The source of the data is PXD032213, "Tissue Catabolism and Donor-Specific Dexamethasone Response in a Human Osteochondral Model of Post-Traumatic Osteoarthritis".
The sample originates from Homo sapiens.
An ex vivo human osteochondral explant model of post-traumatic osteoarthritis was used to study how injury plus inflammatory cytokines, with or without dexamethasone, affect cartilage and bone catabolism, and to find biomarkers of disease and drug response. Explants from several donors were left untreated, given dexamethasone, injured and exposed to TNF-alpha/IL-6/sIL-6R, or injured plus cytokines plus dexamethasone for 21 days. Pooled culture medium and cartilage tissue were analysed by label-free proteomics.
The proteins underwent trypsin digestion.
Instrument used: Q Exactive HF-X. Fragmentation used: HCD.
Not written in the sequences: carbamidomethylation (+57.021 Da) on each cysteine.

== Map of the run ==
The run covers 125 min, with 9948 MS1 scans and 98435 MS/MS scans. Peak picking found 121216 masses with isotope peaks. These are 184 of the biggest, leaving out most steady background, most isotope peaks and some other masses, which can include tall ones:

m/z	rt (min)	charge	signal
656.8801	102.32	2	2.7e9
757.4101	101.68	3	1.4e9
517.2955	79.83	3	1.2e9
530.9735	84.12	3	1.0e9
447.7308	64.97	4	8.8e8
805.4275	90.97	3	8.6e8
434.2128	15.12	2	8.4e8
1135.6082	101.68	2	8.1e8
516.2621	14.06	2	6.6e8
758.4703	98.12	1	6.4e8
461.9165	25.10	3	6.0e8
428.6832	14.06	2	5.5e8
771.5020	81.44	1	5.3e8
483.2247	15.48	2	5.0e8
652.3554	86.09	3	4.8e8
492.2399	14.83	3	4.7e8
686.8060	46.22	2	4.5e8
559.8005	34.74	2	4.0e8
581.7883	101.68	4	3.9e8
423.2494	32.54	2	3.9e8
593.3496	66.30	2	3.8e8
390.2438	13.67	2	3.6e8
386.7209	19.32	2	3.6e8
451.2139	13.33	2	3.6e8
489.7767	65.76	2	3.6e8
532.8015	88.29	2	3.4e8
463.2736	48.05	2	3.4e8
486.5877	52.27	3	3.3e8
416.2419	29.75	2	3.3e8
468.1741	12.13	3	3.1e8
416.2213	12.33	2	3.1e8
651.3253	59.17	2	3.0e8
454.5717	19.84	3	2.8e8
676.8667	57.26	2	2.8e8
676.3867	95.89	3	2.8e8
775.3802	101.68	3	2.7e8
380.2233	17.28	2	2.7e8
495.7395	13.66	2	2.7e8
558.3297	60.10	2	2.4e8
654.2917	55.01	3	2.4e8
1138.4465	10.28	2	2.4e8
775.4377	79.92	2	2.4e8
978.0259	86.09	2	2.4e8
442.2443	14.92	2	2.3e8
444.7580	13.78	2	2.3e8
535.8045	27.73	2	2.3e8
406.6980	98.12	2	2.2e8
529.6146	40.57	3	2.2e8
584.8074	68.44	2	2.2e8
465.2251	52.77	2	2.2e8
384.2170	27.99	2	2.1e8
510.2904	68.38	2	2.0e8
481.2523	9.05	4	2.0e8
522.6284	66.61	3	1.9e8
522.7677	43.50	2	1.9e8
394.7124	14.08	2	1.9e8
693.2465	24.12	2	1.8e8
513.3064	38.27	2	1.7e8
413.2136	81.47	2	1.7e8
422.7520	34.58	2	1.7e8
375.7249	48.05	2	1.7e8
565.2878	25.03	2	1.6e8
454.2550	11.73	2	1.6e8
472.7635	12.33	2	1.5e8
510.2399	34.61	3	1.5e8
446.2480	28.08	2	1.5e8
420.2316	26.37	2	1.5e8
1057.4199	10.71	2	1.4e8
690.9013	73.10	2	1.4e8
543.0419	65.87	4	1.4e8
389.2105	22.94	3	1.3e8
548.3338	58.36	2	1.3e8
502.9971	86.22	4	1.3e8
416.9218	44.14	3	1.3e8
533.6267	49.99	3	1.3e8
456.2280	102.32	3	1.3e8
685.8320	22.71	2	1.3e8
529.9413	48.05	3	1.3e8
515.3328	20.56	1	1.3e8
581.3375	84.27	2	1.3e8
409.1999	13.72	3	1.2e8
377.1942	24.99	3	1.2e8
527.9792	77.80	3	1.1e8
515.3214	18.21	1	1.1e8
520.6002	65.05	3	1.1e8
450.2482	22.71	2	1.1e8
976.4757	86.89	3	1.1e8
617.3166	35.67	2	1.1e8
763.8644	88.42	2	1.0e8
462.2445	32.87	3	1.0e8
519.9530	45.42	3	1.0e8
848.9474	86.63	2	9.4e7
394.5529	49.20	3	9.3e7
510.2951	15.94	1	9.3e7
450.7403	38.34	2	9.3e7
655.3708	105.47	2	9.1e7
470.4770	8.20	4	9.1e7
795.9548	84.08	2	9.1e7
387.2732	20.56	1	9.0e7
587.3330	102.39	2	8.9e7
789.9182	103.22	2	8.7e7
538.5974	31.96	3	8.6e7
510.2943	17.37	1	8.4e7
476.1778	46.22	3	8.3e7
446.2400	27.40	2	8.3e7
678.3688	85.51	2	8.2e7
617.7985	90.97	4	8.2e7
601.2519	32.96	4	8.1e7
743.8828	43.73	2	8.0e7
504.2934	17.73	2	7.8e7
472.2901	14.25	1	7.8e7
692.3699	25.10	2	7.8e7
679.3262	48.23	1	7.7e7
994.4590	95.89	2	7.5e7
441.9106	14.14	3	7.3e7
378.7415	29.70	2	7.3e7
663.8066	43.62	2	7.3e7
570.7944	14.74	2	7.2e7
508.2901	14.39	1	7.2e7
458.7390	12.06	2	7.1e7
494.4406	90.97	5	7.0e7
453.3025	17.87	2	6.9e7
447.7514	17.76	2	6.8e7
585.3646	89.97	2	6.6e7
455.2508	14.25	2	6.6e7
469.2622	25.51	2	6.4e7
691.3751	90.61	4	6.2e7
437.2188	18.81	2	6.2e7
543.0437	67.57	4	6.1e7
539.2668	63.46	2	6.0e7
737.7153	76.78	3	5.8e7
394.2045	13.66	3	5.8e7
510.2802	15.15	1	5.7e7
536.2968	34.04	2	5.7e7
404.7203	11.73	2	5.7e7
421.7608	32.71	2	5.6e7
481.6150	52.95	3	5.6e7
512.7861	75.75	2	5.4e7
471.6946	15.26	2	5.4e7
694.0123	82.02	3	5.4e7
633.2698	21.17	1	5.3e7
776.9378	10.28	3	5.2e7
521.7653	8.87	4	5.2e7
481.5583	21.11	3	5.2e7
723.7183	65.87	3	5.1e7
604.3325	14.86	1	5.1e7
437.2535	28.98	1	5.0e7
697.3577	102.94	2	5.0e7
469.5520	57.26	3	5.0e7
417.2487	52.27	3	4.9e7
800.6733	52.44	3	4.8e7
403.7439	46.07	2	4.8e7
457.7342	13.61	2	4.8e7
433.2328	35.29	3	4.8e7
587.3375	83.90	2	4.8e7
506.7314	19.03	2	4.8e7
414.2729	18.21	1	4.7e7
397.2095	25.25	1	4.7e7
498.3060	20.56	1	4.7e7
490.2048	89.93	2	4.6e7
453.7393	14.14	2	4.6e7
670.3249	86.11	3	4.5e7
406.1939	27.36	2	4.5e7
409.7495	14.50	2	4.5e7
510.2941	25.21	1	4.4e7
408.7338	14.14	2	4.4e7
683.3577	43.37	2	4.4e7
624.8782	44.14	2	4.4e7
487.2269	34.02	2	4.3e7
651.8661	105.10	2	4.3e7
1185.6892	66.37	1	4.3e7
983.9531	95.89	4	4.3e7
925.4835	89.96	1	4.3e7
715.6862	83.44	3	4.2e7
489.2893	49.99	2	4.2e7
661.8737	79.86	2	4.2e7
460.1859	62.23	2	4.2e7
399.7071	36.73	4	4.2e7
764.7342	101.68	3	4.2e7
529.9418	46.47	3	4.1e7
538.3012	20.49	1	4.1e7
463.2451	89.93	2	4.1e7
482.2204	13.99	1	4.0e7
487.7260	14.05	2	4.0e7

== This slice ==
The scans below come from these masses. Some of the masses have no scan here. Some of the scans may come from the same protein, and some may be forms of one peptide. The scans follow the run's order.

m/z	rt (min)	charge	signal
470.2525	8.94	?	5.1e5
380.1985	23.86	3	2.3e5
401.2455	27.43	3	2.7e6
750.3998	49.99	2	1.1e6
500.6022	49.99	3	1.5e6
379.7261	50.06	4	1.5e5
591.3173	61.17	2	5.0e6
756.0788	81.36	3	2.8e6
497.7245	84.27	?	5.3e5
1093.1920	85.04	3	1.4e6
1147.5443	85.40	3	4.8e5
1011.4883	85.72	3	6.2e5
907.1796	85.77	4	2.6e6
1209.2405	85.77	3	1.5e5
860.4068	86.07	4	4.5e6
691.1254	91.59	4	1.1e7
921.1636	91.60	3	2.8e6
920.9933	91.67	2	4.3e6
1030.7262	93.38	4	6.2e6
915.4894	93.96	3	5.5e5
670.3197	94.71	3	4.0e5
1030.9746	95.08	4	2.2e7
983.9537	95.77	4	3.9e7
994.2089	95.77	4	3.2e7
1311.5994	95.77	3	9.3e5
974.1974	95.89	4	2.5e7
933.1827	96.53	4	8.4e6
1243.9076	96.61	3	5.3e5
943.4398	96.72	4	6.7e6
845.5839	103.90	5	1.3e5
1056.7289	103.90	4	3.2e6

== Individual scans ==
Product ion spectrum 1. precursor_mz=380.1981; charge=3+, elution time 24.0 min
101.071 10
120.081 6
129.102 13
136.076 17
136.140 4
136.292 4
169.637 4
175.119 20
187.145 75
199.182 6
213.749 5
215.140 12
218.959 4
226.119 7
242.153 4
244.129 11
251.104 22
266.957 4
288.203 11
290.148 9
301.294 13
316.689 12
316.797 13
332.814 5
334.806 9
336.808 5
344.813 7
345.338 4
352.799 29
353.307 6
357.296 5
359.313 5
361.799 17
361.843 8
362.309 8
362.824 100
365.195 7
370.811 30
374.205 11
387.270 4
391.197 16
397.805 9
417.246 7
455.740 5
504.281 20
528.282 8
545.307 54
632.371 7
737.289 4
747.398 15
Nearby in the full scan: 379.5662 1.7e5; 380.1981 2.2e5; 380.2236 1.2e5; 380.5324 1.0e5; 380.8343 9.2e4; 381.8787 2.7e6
Possible peptides:
* LN(+0.98)YN(+0.98)KLTDR 0.98
Peak labels: 136.076 (imm Y) | 175.119 (y(1)+) | 244.129 (y(4)-NH3++) | 290.148 (y(2)+) | 316.689 (y(5)++) | 365.195 (y(6)-H2O++) | 374.205 (y(6)++) | 391.197 (y(3)+) | 455.740 (y(7)++) | 504.281 (y(4)+) | 632.371 (y(5)+) | 747.398 (y(6)+)

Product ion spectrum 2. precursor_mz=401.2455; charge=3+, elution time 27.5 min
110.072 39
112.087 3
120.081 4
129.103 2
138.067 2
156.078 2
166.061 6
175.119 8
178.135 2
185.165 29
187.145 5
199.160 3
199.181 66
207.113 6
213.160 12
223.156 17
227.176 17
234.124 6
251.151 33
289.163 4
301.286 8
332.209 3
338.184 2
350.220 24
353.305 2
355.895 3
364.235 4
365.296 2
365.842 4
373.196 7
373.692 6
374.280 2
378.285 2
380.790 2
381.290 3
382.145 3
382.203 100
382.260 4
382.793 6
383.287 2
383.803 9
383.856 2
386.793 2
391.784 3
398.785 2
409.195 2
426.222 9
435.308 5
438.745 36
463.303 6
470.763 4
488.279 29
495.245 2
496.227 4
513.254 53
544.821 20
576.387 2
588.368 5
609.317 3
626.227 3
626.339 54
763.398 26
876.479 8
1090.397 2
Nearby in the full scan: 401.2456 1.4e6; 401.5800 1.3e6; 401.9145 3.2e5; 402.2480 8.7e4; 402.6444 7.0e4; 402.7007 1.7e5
Possible peptides:
* LLVLHLSHNR 0.99
Peak labels: 110.072 (imm H) | 112.087 (imm R-NH3) | 175.119 (y(1)+) | 185.165 (internal-LV-CO) | 199.181 (a(2)+) | 213.160 (internal-LV) | 223.156 (internal-LH-CO) | 227.176 (b(2)+) | 251.151 (internal-LH) | 289.163 (y(2)+) | 338.184 (internal-HLS) | 350.220 (internal-VLH) | 364.235 (internal-LHL) | 373.196 (y(6)-H2O++) | 373.692 (y(6)-NH3++) | 382.203 (y(6)++) | 409.195 (y(3)-NH3+) | 426.222 (y(3)+) | 438.745 (y(7)++) | 463.303 (internal-LVLH) | 488.279 (y(8)++) | 495.245 (y(4)-H2O+) | 496.227 (y(4)-NH3+) | 513.254 (y(4)+) | 544.821 (y(9)++) | 576.387 (b(5)+) | 609.317 (y(5)-NH3+) | 626.339 (y(5)+) | 763.398 (y(6)+) | 876.479 (y(7)+)

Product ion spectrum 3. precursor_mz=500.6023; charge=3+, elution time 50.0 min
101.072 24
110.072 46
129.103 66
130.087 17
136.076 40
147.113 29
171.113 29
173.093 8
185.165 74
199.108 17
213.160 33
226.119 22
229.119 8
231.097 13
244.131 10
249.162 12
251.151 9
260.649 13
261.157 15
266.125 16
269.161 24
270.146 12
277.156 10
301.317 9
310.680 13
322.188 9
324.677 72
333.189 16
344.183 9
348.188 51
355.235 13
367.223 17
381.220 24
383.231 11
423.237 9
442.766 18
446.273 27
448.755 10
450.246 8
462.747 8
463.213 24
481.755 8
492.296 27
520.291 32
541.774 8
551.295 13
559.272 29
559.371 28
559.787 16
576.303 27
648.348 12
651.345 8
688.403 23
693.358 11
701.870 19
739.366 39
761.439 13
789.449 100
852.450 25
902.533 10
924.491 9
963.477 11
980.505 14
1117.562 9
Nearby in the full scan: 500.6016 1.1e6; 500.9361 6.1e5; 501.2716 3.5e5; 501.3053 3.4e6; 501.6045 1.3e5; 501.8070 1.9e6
Possible peptides:
* PTAIHQLYLDSNK 0.99
Peak labels: 101.072 (imm Q) | 110.072 (imm H) | 129.103 (y(1)-H2O+) | 130.087 (y(1)-NH3+) | 136.076 (imm Y) | 147.113 (y(1)+) | 171.113 (a(2)+) | 173.093 (internal-TA) | 199.108 (b(2)+) | 229.119 (internal-LD) | 244.131 (y(2)-NH3+) | 249.162 (internal-LY-CO) | 251.151 (internal-IH) | 260.649 (b(5)++) | 261.157 (y(2)+) | 266.125 (internal-HQ) | 270.146 (b(3)+) | 277.156 (internal-LY) | 322.188 (internal-AIH) | 324.677 (b(6)++) | 348.188 (y(3)+) | 355.235 (a(4)+) | 381.220 (b(7)++) | 383.231 (b(4)+) | 423.237 (internal-TAIH) | 450.246 (internal-AIHQ) | 462.747 (b(8)++) | 463.213 (y(4)+) | 481.755 (y(8)-H2O++) | 492.296 (a(5)+) | 520.291 (b(5)+) | 559.272 (y(5)-NH3+) | 576.303 (y(5)+) | 648.348 (b(6)+) | 651.345 (y(11)++) | 693.358 (y(12)-NH3++) | 701.870 (y(12)++) | 739.366 (y(6)+) | 761.439 (b(7)+) | 852.450 (y(7)+) | 924.491 (b(8)+) | 963.477 (y(8)-NH3+) | 980.505 (y(8)+) | 1117.562 (y(9)+)

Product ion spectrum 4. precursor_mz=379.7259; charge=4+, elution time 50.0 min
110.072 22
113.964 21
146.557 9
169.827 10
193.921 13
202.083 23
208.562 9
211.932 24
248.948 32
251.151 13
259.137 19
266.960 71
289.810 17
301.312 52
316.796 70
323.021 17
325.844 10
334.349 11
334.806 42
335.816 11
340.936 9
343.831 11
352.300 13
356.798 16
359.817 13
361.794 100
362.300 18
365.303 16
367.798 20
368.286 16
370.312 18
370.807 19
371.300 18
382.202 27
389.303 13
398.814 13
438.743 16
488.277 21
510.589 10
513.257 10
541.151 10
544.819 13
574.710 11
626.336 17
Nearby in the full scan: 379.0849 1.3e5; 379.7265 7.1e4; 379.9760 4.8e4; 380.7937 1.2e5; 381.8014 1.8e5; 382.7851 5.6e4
Compared with scan 2, the neutral mass is about 314.16 Da heavier. Shared peaks include that scan's y(4)+, y(5)+, y(6)++, y(7)++, y(8)++ and y(9)++.
Possible peptides:
* ISNLLVLHLSHNR 0.90
Peak labels: 110.072 (imm H) | 382.202 (y(6)++) | 438.743 (y(7)++) | 488.277 (y(8)++) | 513.257 (y(4)+) | 544.819 (y(9)++) | 626.336 (y(5)+)

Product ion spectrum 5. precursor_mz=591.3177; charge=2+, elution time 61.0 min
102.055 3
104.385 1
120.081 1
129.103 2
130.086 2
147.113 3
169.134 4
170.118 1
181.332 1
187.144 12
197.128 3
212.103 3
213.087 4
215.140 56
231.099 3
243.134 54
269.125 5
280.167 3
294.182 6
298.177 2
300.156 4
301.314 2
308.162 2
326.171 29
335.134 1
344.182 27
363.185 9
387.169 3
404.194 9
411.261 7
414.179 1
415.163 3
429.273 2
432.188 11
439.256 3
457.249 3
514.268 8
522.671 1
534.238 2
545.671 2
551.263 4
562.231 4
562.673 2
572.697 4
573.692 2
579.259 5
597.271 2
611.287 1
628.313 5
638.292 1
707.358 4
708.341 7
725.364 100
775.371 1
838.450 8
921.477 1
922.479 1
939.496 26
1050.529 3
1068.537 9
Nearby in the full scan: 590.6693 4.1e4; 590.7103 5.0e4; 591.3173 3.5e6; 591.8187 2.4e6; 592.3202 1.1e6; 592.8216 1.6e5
Possible peptides:
* IETIPNGYFK 0.99
Peak labels: 102.055 (imm E) | 120.081 (imm F) | 129.103 (y(1)-H2O+) | 130.086 (y(1)-NH3+) | 147.113 (y(1)+) | 212.103 (internal-PN) | 213.087 (internal-ET-H2O) | 215.140 (a(2)+) | 231.099 (internal-ET) | 243.134 (b(2)+) | 269.125 (internal-PNG) | 294.182 (y(2)+) | 326.171 (b(3)-H2O+) | 335.134 (internal-NGY) | 344.182 (b(3)+) | 363.185 (y(6)++) | 432.188 (internal-PNGY) | 439.256 (b(4)-H2O+) | 457.249 (y(3)+) | 514.268 (y(4)+) | 579.259 (internal-PNGYF) | 611.287 (y(5)-NH3+) | 628.313 (y(5)+) | 708.341 (y(6)-NH3+) | 725.364 (y(6)+) | 838.450 (y(7)+) | 921.477 (y(8)-H2O+) | 922.479 (y(8)-H2O+ isotope) | 939.496 (y(8)+) | 1050.529 (y(9)-H2O+) | 1068.537 (y(9)+)

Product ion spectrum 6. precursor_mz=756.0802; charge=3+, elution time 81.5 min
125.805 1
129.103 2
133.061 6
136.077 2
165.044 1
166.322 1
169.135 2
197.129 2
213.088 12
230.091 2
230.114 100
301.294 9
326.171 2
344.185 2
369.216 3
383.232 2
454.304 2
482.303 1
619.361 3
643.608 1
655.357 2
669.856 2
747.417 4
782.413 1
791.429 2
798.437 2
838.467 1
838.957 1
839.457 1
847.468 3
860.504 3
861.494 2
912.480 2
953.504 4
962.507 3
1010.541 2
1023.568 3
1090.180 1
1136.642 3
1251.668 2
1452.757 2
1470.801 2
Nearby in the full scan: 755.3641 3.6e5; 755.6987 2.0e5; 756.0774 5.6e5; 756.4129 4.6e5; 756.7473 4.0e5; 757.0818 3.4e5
Possible peptides:
* VPTAIHQLYLDSNKIETIPN 0.99
Peak labels: 133.061 (y(1)+) | 136.077 (imm Y) | 169.135 (a(2)+) | 197.129 (b(2)+) | 213.088 (y(2)-NH3+) | 230.114 (y(2)+) | 326.171 (y(3)-NH3+) | 344.185 (internal-IET) | 369.216 (b(4)+) | 383.232 (internal-PTAI) | 454.304 (a(5)+) | 482.303 (b(5)+) | 619.361 (b(6)+) | 669.856 (b(12)++) | 747.417 (b(7)+) | 782.413 (b(14)-NH3++) | 838.467 (b(15)-H2O++) | 838.957 (b(15)-NH3++) | 839.457 (b(15)-NH3++ isotope) | 847.468 (b(15)++) | 860.504 (b(8)+) | 953.504 (b(17)-H2O++) | 962.507 (b(17)++) | 1010.541 (b(18)-NH3++) | 1023.568 (b(9)+) | 1136.642 (b(10)+) | 1251.668 (b(11)+) | 1452.757 (b(13)+)

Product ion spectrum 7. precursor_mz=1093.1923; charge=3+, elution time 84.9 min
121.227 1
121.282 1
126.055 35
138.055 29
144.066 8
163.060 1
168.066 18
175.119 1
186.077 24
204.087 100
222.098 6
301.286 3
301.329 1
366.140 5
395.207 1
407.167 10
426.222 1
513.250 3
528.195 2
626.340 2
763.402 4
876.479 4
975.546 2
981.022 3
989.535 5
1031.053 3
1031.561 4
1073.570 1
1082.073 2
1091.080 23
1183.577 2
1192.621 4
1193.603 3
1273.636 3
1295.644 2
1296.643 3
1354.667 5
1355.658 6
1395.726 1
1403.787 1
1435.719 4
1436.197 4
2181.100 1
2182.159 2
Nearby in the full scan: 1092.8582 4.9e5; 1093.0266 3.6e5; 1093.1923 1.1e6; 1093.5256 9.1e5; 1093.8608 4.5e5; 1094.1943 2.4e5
Possible peptides:
* NSFN(+1298.48)ISNLLVLHLSHNR at M+1 0.90
Peak labels: 138.055 (oxonium HexNAc fragment) | 144.066 (oxonium HexNAc fragment) | 168.066 (oxonium HexNAc-2H2O) | 175.119 (y(1)+) | 186.077 (oxonium HexNAc-H2O) | 204.087 (oxonium HexNAc) | 366.140 (oxonium HexHexNAc) | 426.222 (y(3)+) | 513.250 (y(4)+) | 528.195 (oxonium Hex2HexNAc) | 626.340 (y(5)+) | 763.402 (y(6)+) | 876.479 (y(7)+) | 975.546 (y(8)+) | 989.535 (Y0++) | 1091.080 (Y1++) | 1192.621 (Y2++) | 1273.636 (Y3++) | 1354.667 (Y4++) | 1435.719 (Y5++) | 2181.100 (Y1+)

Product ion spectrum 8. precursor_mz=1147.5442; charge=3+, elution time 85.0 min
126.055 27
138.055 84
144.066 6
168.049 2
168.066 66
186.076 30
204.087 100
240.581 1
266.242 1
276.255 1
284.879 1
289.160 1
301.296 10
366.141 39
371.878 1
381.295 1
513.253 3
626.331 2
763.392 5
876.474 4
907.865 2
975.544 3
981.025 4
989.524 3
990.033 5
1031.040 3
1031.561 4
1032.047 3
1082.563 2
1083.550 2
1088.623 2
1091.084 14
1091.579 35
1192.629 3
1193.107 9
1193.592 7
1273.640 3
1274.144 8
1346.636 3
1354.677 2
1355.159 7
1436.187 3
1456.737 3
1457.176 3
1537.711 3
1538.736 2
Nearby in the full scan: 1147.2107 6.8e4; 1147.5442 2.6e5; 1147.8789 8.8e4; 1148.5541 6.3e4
Possible peptides:
* NSFN(+1460.53)ISNLLVLHLSHNR at M+2 0.90
Peak labels: 138.055 (oxonium HexNAc fragment) | 144.066 (oxonium HexNAc fragment) | 168.066 (oxonium HexNAc-2H2O) | 186.076 (oxonium HexNAc-H2O) | 204.087 (oxonium HexNAc) | 289.160 (y(2)+) | 366.141 (oxonium HexHexNAc) | 513.253 (y(4)+) | 626.331 (y(5)+) | 763.392 (y(6)+) | 876.474 (y(7)+) | 975.544 (y(8)+) | 989.524 (Y0++) | 990.033 (Y0++ isotope) | 1088.623 (y(9)+) | 1273.640 (Y3++) | 1274.144 (Y3++ isotope)

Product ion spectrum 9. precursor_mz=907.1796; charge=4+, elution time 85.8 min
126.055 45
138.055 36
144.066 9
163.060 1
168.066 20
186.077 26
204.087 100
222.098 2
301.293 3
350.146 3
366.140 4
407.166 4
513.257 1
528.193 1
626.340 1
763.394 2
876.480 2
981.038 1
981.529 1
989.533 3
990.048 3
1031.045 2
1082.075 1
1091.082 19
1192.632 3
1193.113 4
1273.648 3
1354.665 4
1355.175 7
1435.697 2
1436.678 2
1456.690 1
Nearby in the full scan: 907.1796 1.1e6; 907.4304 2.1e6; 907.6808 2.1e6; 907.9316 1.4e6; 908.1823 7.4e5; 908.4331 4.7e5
Possible peptides:
* NSFNISNLLVLHLSHNR, glycosylated (about 1648 Da of glycan, composition uncertain) 0.90
Peak labels: 138.055 (oxonium HexNAc fragment) | 144.066 (oxonium HexNAc fragment) | 168.066 (oxonium HexNAc-2H2O) | 186.077 (oxonium HexNAc-H2O) | 204.087 (oxonium HexNAc) | 366.140 (oxonium HexHexNAc) | 513.257 (y(4)+) | 528.193 (oxonium Hex2HexNAc) | 626.340 (y(5)+) | 763.394 (y(6)+) | 876.480 (y(7)+) | 989.533 (Y0++) | 1091.082 (Y1++) | 1192.632 (Y2++) | 1273.648 (Y3++) | 1354.665 (Y4++) | 1355.175 (Y4++ isotope) | 1435.697 (Y5++)

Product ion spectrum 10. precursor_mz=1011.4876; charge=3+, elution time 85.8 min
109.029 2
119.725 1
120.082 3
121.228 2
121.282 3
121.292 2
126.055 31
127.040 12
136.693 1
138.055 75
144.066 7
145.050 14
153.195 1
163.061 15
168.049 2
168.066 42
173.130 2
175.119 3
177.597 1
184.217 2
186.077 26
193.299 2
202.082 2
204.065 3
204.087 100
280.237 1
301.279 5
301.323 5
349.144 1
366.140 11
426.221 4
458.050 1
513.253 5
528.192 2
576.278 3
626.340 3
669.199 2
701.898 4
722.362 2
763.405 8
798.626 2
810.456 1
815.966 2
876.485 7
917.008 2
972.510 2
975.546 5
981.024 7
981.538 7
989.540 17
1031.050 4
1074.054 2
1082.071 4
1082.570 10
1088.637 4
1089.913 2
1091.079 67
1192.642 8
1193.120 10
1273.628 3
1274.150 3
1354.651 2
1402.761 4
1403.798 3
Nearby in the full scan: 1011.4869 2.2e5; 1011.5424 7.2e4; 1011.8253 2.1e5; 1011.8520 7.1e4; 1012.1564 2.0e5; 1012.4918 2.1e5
Possible peptides:
* NSFN(+1054.37)ISNLLVLHLSHNR 0.90
Peak labels: 120.082 (imm F) | 138.055 (oxonium HexNAc fragment) | 144.066 (oxonium HexNAc fragment) | 168.066 (oxonium HexNAc-2H2O) | 175.119 (y(1)+) | 186.077 (oxonium HexNAc-H2O) | 202.082 (b(2)+) | 204.087 (oxonium HexNAc) | 349.144 (b(3)+) | 366.140 (oxonium HexHexNAc) | 426.221 (y(3)+) | 513.253 (y(4)+) | 528.192 (oxonium Hex2HexNAc) | 576.278 (b(5)+) | 626.340 (y(5)+) | 701.898 (y(12)++) | 763.405 (y(6)+) | 876.485 (y(7)+) | 975.546 (y(8)+) | 989.540 (Y0++) | 1088.637 (y(9)+) | 1091.079 (Y1++) | 1273.628 (Y3++) | 1354.651 (Y4++)

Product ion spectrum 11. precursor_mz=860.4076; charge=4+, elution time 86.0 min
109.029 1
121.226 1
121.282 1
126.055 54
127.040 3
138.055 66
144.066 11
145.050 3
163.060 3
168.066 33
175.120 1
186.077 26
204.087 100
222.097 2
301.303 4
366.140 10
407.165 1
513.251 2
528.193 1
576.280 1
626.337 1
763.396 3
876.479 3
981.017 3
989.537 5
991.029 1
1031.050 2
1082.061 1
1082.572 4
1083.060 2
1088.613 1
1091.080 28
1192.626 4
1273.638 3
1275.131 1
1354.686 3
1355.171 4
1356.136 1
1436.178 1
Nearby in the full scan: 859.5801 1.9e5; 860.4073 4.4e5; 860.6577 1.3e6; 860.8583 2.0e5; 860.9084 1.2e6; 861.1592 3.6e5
Possible peptides:
* NSFN(+1460.53)ISNLLVLHLSHNR 0.90
Peak labels: 138.055 (oxonium HexNAc fragment) | 144.066 (oxonium HexNAc fragment) | 168.066 (oxonium HexNAc-2H2O) | 175.120 (y(1)+) | 186.077 (oxonium HexNAc-H2O) | 204.087 (oxonium HexNAc) | 366.140 (oxonium HexHexNAc) | 513.251 (y(4)+) | 528.193 (oxonium Hex2HexNAc) | 576.280 (b(5)+) | 626.337 (y(5)+) | 763.396 (y(6)+) | 876.479 (y(7)+) | 989.537 (Y0++) | 1088.613 (y(9)+) | 1091.080 (Y1++) | 1192.626 (Y2++) | 1273.638 (Y3++) | 1354.686 (Y4++)

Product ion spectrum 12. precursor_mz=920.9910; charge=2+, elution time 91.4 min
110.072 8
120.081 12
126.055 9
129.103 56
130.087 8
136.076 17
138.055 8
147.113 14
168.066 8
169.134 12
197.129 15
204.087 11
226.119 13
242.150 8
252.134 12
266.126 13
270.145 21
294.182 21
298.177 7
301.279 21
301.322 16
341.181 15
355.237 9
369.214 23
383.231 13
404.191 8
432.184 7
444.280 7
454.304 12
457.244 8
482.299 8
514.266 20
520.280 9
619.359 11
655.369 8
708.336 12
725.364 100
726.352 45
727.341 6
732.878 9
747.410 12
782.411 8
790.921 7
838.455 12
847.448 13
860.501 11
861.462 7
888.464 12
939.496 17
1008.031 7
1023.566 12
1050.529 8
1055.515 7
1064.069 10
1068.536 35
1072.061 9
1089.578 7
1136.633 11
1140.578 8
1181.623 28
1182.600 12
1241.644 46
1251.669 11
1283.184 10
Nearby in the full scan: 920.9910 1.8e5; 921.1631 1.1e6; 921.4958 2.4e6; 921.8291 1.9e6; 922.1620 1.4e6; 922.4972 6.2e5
Compared with scan 6, this peptide measures about 425.25 Da lighter. Recurring here: scan 6's b(4)+, b(5)+, b(6)+, b(7)+, b(8)+, b(9)+, b(10)+ and b(11)+.
Possible peptides:
* VPTAIHQLYLDSNKIE 0.90
Peak labels: 110.072 (imm H) | 136.076 (imm Y) | 169.134 (a(2)+) | 197.129 (b(2)+) | 298.177 (b(3)+) | 369.214 (b(4)+) | 454.304 (a(5)+) | 482.299 (b(5)+) | 619.359 (b(6)+) | 747.410 (b(7)+) | 782.411 (b(14)-NH3++) | 790.921 (b(14)++) | 838.455 (b(15)-H2O++) | 860.501 (b(8)+) | 1023.566 (b(9)+) | 1136.633 (b(10)+) | 1251.669 (b(11)+)

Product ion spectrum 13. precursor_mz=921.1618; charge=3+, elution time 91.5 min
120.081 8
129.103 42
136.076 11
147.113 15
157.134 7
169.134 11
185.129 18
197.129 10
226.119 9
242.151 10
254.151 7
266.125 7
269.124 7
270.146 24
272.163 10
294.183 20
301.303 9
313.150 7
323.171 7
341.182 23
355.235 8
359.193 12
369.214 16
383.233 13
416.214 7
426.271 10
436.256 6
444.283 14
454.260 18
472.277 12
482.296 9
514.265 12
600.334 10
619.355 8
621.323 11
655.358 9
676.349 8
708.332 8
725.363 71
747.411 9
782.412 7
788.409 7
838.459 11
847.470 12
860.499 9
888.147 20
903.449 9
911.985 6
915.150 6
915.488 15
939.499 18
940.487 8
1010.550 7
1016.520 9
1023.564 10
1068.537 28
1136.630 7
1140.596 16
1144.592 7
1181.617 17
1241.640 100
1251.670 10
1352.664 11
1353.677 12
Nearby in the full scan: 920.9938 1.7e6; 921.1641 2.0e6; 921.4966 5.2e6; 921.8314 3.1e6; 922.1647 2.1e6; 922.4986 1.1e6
Against scan 6, this peptide measures about 495.24 Da heavier. Recurring here: that scan's b(5)+, b(6)+, b(7)+, b(8)+, b(9)+, b(10)+, b(11)+ and b(15)++. Moved by the same mass: scan 6's y(2)+ to 725.363 (y(6)+ here).
Possible peptides:
* VPTAIHQLYLDSNKIETIPNGYFK 0.99
Peak labels: 120.081 (imm F) | 129.103 (y(1)-H2O+) | 136.076 (imm Y) | 147.113 (y(1)+) | 157.134 (internal-AI-CO) | 169.134 (a(2)+) | 185.129 (internal-AI) | 197.129 (b(2)+) | 242.151 (internal-QL) | 266.125 (internal-HQ) | 269.124 (internal-PNG) | 270.146 (internal-PTA) | 294.183 (y(2)+) | 369.214 (b(4)+) | 472.277 (internal-KIET) | 482.296 (b(5)+) | 514.265 (y(4)+) | 619.355 (b(6)+) | 655.358 (y(11)++) | 708.332 (y(6)-NH3+) | 725.363 (y(6)+) | 747.411 (b(7)+) | 782.412 (b(14)-NH3++) | 838.459 (y(7)+) | 847.470 (b(15)++) | 860.499 (b(8)+) | 911.985 (b(16)++) | 915.150 (prec-H2O+++) | 915.488 (prec-NH3+++) | 939.499 (y(8)+) | 1010.550 (b(18)-NH3++) | 1023.564 (b(9)+) | 1068.537 (y(9)+) | 1136.630 (b(10)+) | 1140.596 (y(19)++) | 1144.592 (b(21)-NH3++) | 1181.617 (y(10)+) | 1251.670 (b(11)+)

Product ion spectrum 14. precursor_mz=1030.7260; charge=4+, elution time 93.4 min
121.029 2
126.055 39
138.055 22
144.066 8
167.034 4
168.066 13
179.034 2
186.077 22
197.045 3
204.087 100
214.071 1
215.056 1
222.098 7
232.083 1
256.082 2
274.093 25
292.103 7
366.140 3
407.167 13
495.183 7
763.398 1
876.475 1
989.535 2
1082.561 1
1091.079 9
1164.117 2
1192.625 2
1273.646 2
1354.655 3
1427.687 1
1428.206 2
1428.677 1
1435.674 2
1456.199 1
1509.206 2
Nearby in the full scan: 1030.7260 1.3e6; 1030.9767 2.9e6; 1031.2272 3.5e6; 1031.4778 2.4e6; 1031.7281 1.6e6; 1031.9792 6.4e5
Possible peptides: unassigned

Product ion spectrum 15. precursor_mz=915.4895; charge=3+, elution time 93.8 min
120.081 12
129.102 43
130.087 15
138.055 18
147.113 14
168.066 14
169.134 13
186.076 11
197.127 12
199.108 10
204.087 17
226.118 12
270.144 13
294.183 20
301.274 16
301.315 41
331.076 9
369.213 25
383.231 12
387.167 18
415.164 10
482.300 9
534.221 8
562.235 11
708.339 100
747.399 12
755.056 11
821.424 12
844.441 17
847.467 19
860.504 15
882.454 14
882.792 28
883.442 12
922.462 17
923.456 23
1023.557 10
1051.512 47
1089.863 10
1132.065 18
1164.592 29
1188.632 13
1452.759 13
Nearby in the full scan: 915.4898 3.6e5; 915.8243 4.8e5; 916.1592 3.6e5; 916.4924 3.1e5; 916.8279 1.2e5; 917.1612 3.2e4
Against scan 13, the neutral mass is about 17.02 Da lighter. Shared peaks include scan 13's b(2)+, b(4)+, b(5)+, b(8)+, b(9)+, b(15)++, y(1)+ and y(2)+. Shifted by that mass: scan 13's y(6)+ to 708.339, y(7)+ to 821.424, y(8)+ to 922.462, y(9)+ to 1051.512, y(10)+ to 1164.592.
Possible peptides:
* VPTAIHQLYLDSNKIETIPN(-17.03)GYFK 0.70
* something else 0.30
Peak labels: 120.081 (imm F) | 129.102 (y(1)-H2O+) | 130.087 (y(1)-NH3+) | 147.113 (y(1)+) | 169.134 (a(2)+) | 197.127 (b(2)+) | 199.108 (internal-PT) | 270.144 (internal-PTA) | 294.183 (y(2)+) | 369.213 (b(4)+) | 383.231 (internal-PTAI) | 415.164 (internal-PN(-17.03)GY) | 482.300 (b(5)+) | 562.235 (internal-PN(-17.03)GYF) | 708.339 (y(6)+) | 747.399 (y(13)++) | 821.424 (y(7)+) | 847.467 (b(15)++) | 860.504 (b(8)+) | 922.462 (y(8)+) | 1023.557 (b(9)+) | 1051.512 (y(9)+) | 1132.065 (y(19)++) | 1164.592 (y(10)+) | 1188.632 (y(20)++) | 1452.759 (b(13)+)

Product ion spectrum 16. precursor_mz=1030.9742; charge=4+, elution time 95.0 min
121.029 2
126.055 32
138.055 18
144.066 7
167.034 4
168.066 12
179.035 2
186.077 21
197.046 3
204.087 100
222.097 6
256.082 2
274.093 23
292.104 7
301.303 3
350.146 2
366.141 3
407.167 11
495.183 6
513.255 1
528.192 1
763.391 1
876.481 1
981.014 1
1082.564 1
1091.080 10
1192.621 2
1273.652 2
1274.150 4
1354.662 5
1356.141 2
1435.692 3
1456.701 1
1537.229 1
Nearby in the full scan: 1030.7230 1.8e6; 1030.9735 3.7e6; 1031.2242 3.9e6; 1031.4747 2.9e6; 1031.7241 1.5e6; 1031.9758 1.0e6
Possible peptides: unassigned

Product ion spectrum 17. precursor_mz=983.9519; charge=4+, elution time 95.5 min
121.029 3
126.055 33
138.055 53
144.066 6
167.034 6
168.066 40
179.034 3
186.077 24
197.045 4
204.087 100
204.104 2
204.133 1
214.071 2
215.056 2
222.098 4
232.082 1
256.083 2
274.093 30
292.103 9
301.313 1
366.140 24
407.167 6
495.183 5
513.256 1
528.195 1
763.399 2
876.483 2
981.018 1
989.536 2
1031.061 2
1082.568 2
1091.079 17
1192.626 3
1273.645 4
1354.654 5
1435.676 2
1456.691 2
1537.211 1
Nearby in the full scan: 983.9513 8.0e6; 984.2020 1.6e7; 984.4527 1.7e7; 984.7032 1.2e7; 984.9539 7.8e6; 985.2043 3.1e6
Possible peptides: unassigned

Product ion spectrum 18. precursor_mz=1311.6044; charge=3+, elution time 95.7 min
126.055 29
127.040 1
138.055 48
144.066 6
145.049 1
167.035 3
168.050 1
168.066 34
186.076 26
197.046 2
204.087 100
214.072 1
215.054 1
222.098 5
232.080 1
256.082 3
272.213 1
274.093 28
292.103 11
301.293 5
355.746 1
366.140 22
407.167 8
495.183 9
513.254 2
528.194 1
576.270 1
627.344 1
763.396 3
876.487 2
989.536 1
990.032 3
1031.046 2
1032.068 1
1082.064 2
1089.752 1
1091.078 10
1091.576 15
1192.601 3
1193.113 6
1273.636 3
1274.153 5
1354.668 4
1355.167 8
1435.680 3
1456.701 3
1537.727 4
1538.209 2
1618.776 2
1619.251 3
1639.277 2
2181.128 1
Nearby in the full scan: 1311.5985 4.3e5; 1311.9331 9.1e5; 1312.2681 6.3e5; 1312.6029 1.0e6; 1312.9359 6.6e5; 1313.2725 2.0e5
Possible peptides:
* NSFNISNLLVLHLSHNR carrying about 1955 Da of N-glycan of unsettled composition 0.90
Peak labels: 138.055 (oxonium HexNAc fragment) | 144.066 (oxonium HexNAc fragment) | 168.066 (oxonium HexNAc-2H2O) | 186.076 (oxonium HexNAc-H2O) | 204.087 (oxonium HexNAc) | 274.093 (oxonium NeuAc-H2O) | 292.103 (oxonium NeuAc) | 366.140 (oxonium HexHexNAc) | 513.254 (y(4)+) | 528.194 (oxonium Hex2HexNAc) | 576.270 (b(5)+) | 763.396 (y(6)+) | 876.487 (y(7)+) | 989.536 (Y0++) | 1091.078 (Y1++) | 1091.576 (Y1++ isotope) | 1192.601 (Y2++) | 1193.113 (Y2++ isotope) | 1273.636 (Y3++) | 1354.668 (Y4++) | 1355.167 (Y4++ isotope) | 1435.680 (Y5++) | 2181.128 (Y1+)

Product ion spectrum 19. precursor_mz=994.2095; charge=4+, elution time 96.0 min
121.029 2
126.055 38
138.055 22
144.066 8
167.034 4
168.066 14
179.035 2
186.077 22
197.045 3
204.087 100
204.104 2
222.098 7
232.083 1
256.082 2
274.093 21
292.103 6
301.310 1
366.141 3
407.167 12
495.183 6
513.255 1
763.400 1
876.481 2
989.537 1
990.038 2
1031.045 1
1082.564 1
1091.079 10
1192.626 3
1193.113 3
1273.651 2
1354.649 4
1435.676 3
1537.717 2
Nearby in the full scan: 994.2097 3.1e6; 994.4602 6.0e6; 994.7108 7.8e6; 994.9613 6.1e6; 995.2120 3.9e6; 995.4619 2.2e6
Possible peptides: none found

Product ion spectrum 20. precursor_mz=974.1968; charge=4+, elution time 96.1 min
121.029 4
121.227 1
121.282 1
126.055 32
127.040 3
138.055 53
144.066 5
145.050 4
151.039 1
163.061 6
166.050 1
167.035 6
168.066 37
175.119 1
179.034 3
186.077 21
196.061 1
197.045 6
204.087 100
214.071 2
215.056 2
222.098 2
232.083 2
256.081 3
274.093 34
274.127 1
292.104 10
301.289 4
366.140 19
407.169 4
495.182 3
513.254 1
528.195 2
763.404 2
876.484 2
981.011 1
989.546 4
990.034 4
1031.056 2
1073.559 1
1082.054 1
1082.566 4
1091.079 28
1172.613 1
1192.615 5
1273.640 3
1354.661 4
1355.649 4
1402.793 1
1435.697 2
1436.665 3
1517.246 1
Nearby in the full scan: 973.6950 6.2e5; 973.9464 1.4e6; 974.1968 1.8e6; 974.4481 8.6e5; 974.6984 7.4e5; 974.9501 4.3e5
Possible peptides:
* NSFN(+1913.68)ISNLLVLHLSHNR at M+2 0.90
Peak labels: 138.055 (oxonium HexNAc fragment) | 144.066 (oxonium HexNAc fragment) | 168.066 (oxonium HexNAc-2H2O) | 175.119 (y(1)+) | 186.077 (oxonium HexNAc-H2O) | 204.087 (oxonium HexNAc) | 274.093 (oxonium NeuAc-H2O) | 292.104 (oxonium NeuAc) | 366.140 (oxonium HexHexNAc) | 513.254 (y(4)+) | 528.195 (oxonium Hex2HexNAc) | 763.404 (y(6)+) | 876.484 (y(7)+) | 989.546 (Y0++) | 1091.079 (Y1++) | 1192.615 (Y2++) | 1273.640 (Y3++) | 1354.661 (Y4++) | 1402.793 (y(12)+) | 1435.697 (Y5++)

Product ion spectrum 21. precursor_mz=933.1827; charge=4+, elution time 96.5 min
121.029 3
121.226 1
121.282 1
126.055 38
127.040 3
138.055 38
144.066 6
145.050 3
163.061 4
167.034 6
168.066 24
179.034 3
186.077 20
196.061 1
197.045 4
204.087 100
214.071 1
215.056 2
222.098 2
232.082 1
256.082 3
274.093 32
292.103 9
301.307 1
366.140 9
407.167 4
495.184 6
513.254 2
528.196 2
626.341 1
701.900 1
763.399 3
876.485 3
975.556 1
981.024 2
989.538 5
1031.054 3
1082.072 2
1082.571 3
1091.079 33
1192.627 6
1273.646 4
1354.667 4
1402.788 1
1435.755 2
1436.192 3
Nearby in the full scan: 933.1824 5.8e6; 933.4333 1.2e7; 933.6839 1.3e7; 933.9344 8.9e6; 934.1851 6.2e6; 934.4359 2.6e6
Possible peptides:
* NSFN(+1751.62)ISNLLVLHLSHNR 0.90
Peak labels: 138.055 (oxonium HexNAc fragment) | 144.066 (oxonium HexNAc fragment) | 168.066 (oxonium HexNAc-2H2O) | 186.077 (oxonium HexNAc-H2O) | 204.087 (oxonium HexNAc) | 274.093 (oxonium NeuAc-H2O) | 292.103 (oxonium NeuAc) | 366.140 (oxonium HexHexNAc) | 513.254 (y(4)+) | 528.196 (oxonium Hex2HexNAc) | 626.341 (y(5)+) | 701.900 (y(12)++) | 763.399 (y(6)+) | 876.485 (y(7)+) | 975.556 (y(8)+) | 989.538 (Y0++) | 1091.079 (Y1++) | 1192.627 (Y2++) | 1273.646 (Y3++) | 1354.667 (Y4++) | 1402.788 (y(12)+)

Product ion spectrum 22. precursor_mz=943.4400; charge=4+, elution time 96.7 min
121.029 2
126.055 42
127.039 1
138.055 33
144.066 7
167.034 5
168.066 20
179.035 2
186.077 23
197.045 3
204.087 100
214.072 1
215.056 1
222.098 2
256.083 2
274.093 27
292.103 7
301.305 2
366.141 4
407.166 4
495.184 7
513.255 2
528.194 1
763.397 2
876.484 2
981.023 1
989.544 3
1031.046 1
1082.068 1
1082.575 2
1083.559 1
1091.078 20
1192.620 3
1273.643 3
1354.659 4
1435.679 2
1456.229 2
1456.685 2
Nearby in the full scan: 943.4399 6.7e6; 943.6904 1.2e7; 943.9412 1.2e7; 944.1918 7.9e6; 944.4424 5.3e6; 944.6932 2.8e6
Possible peptides: unidentified

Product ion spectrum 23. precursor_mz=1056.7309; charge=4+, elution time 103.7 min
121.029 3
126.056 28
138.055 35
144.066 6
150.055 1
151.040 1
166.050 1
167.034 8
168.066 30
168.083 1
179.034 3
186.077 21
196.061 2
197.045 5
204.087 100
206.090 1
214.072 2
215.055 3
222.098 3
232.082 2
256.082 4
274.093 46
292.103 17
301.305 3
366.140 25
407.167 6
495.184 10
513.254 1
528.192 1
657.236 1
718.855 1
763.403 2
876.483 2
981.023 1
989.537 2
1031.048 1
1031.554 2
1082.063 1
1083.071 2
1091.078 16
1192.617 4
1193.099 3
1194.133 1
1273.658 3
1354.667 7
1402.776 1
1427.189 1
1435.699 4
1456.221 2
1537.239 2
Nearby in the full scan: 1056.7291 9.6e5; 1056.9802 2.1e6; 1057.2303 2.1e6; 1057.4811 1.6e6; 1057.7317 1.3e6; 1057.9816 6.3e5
Possible peptides:
* NSFNISNLLVLHLSHNR plus an N-glycan near 2246 Da; its composition is open 0.90
Peak labels: 138.055 (oxonium HexNAc fragment) | 144.066 (oxonium HexNAc fragment) | 168.066 (oxonium HexNAc-2H2O) | 186.077 (oxonium HexNAc-H2O) | 204.087 (oxonium HexNAc) | 274.093 (oxonium NeuAc-H2O) | 292.103 (oxonium NeuAc) | 366.140 (oxonium HexHexNAc) | 513.254 (y(4)+) | 528.192 (oxonium Hex2HexNAc) | 657.236 (oxonium HexHexNAcNeuAc) | 763.403 (y(6)+) | 876.483 (y(7)+) | 989.537 (Y0++) | 1091.078 (Y1++) | 1192.617 (Y2++) | 1273.658 (Y3++) | 1354.667 (Y4++) | 1402.776 (y(12)+) | 1435.699 (Y5++)

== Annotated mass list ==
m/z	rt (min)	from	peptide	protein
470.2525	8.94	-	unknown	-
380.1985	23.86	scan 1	LN(+0.98)YN(+0.98)KLTDR	PRELP
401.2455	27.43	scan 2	LLVLHLSHNR	PRELP
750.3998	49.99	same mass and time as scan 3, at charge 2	PTAIHQLYLDSNK	PRELP
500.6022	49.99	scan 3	PTAIHQLYLDSNK	PRELP
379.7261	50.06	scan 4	ISNLLVLHLSHNR	PRELP
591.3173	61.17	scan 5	IETIPNGYFK	PRELP
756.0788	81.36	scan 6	VPTAIHQLYLDSNKIETIPN	PRELP
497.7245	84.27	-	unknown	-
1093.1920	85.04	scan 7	NSFN(+1298.48)ISNLLVLHLSHNR at M+1	PRELP
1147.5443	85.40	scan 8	NSFN(+1460.53)ISNLLVLHLSHNR at M+2	PRELP
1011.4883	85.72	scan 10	NSFN(+1054.37)ISNLLVLHLSHNR	PRELP
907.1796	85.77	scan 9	NSFNISNLLVLHLSHNR with an N-glycan of about 1648 Da, composition not settled	PRELP
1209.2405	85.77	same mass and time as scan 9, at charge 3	NSFNISNLLVLHLSHNR with an N-glycan of about 1648 Da, composition not settled	PRELP
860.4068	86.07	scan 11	NSFN(+1460.53)ISNLLVLHLSHNR	PRELP
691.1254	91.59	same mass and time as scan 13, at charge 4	VPTAIHQLYLDSNKIETIPNGYFK	PRELP
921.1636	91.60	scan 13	VPTAIHQLYLDSNKIETIPNGYFK	PRELP
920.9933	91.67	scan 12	VPTAIHQLYLDSNKIE	PRELP
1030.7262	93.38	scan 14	unknown	-
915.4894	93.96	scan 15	VPTAIHQLYLDSNKIETIPN(-17.03)GYFK (uncertain)	PRELP, if the peptide is right
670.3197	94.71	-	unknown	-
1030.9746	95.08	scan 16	unknown	-
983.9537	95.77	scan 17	unknown	-
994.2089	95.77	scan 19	unknown	-
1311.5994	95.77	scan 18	NSFNISNLLVLHLSHNR with an N-glycan of about 1955 Da, composition not settled	PRELP
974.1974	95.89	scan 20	NSFN(+1913.68)ISNLLVLHLSHNR at M+2	PRELP
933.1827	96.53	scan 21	NSFN(+1751.62)ISNLLVLHLSHNR	PRELP
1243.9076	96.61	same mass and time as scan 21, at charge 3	NSFN(+1751.62)ISNLLVLHLSHNR	PRELP
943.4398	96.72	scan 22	unknown	-
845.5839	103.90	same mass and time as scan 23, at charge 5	NSFNISNLLVLHLSHNR with an N-glycan of about 2246 Da, composition not settled	PRELP
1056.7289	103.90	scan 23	NSFNISNLLVLHLSHNR carrying about 2246 Da of N-glycan of unsettled composition	PRELP

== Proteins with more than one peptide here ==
- Scans 1, 2, 3, 4, 5, 6, 7, 8, 9, 10, 11, 12, 13, 18, 20, 21 and 23: 9 peptides of Prolargin (PRELP, P51888). These scans cover residues 240-263, 273-281 and 286-302 of its 382 residues. Scan 15 may belong here too.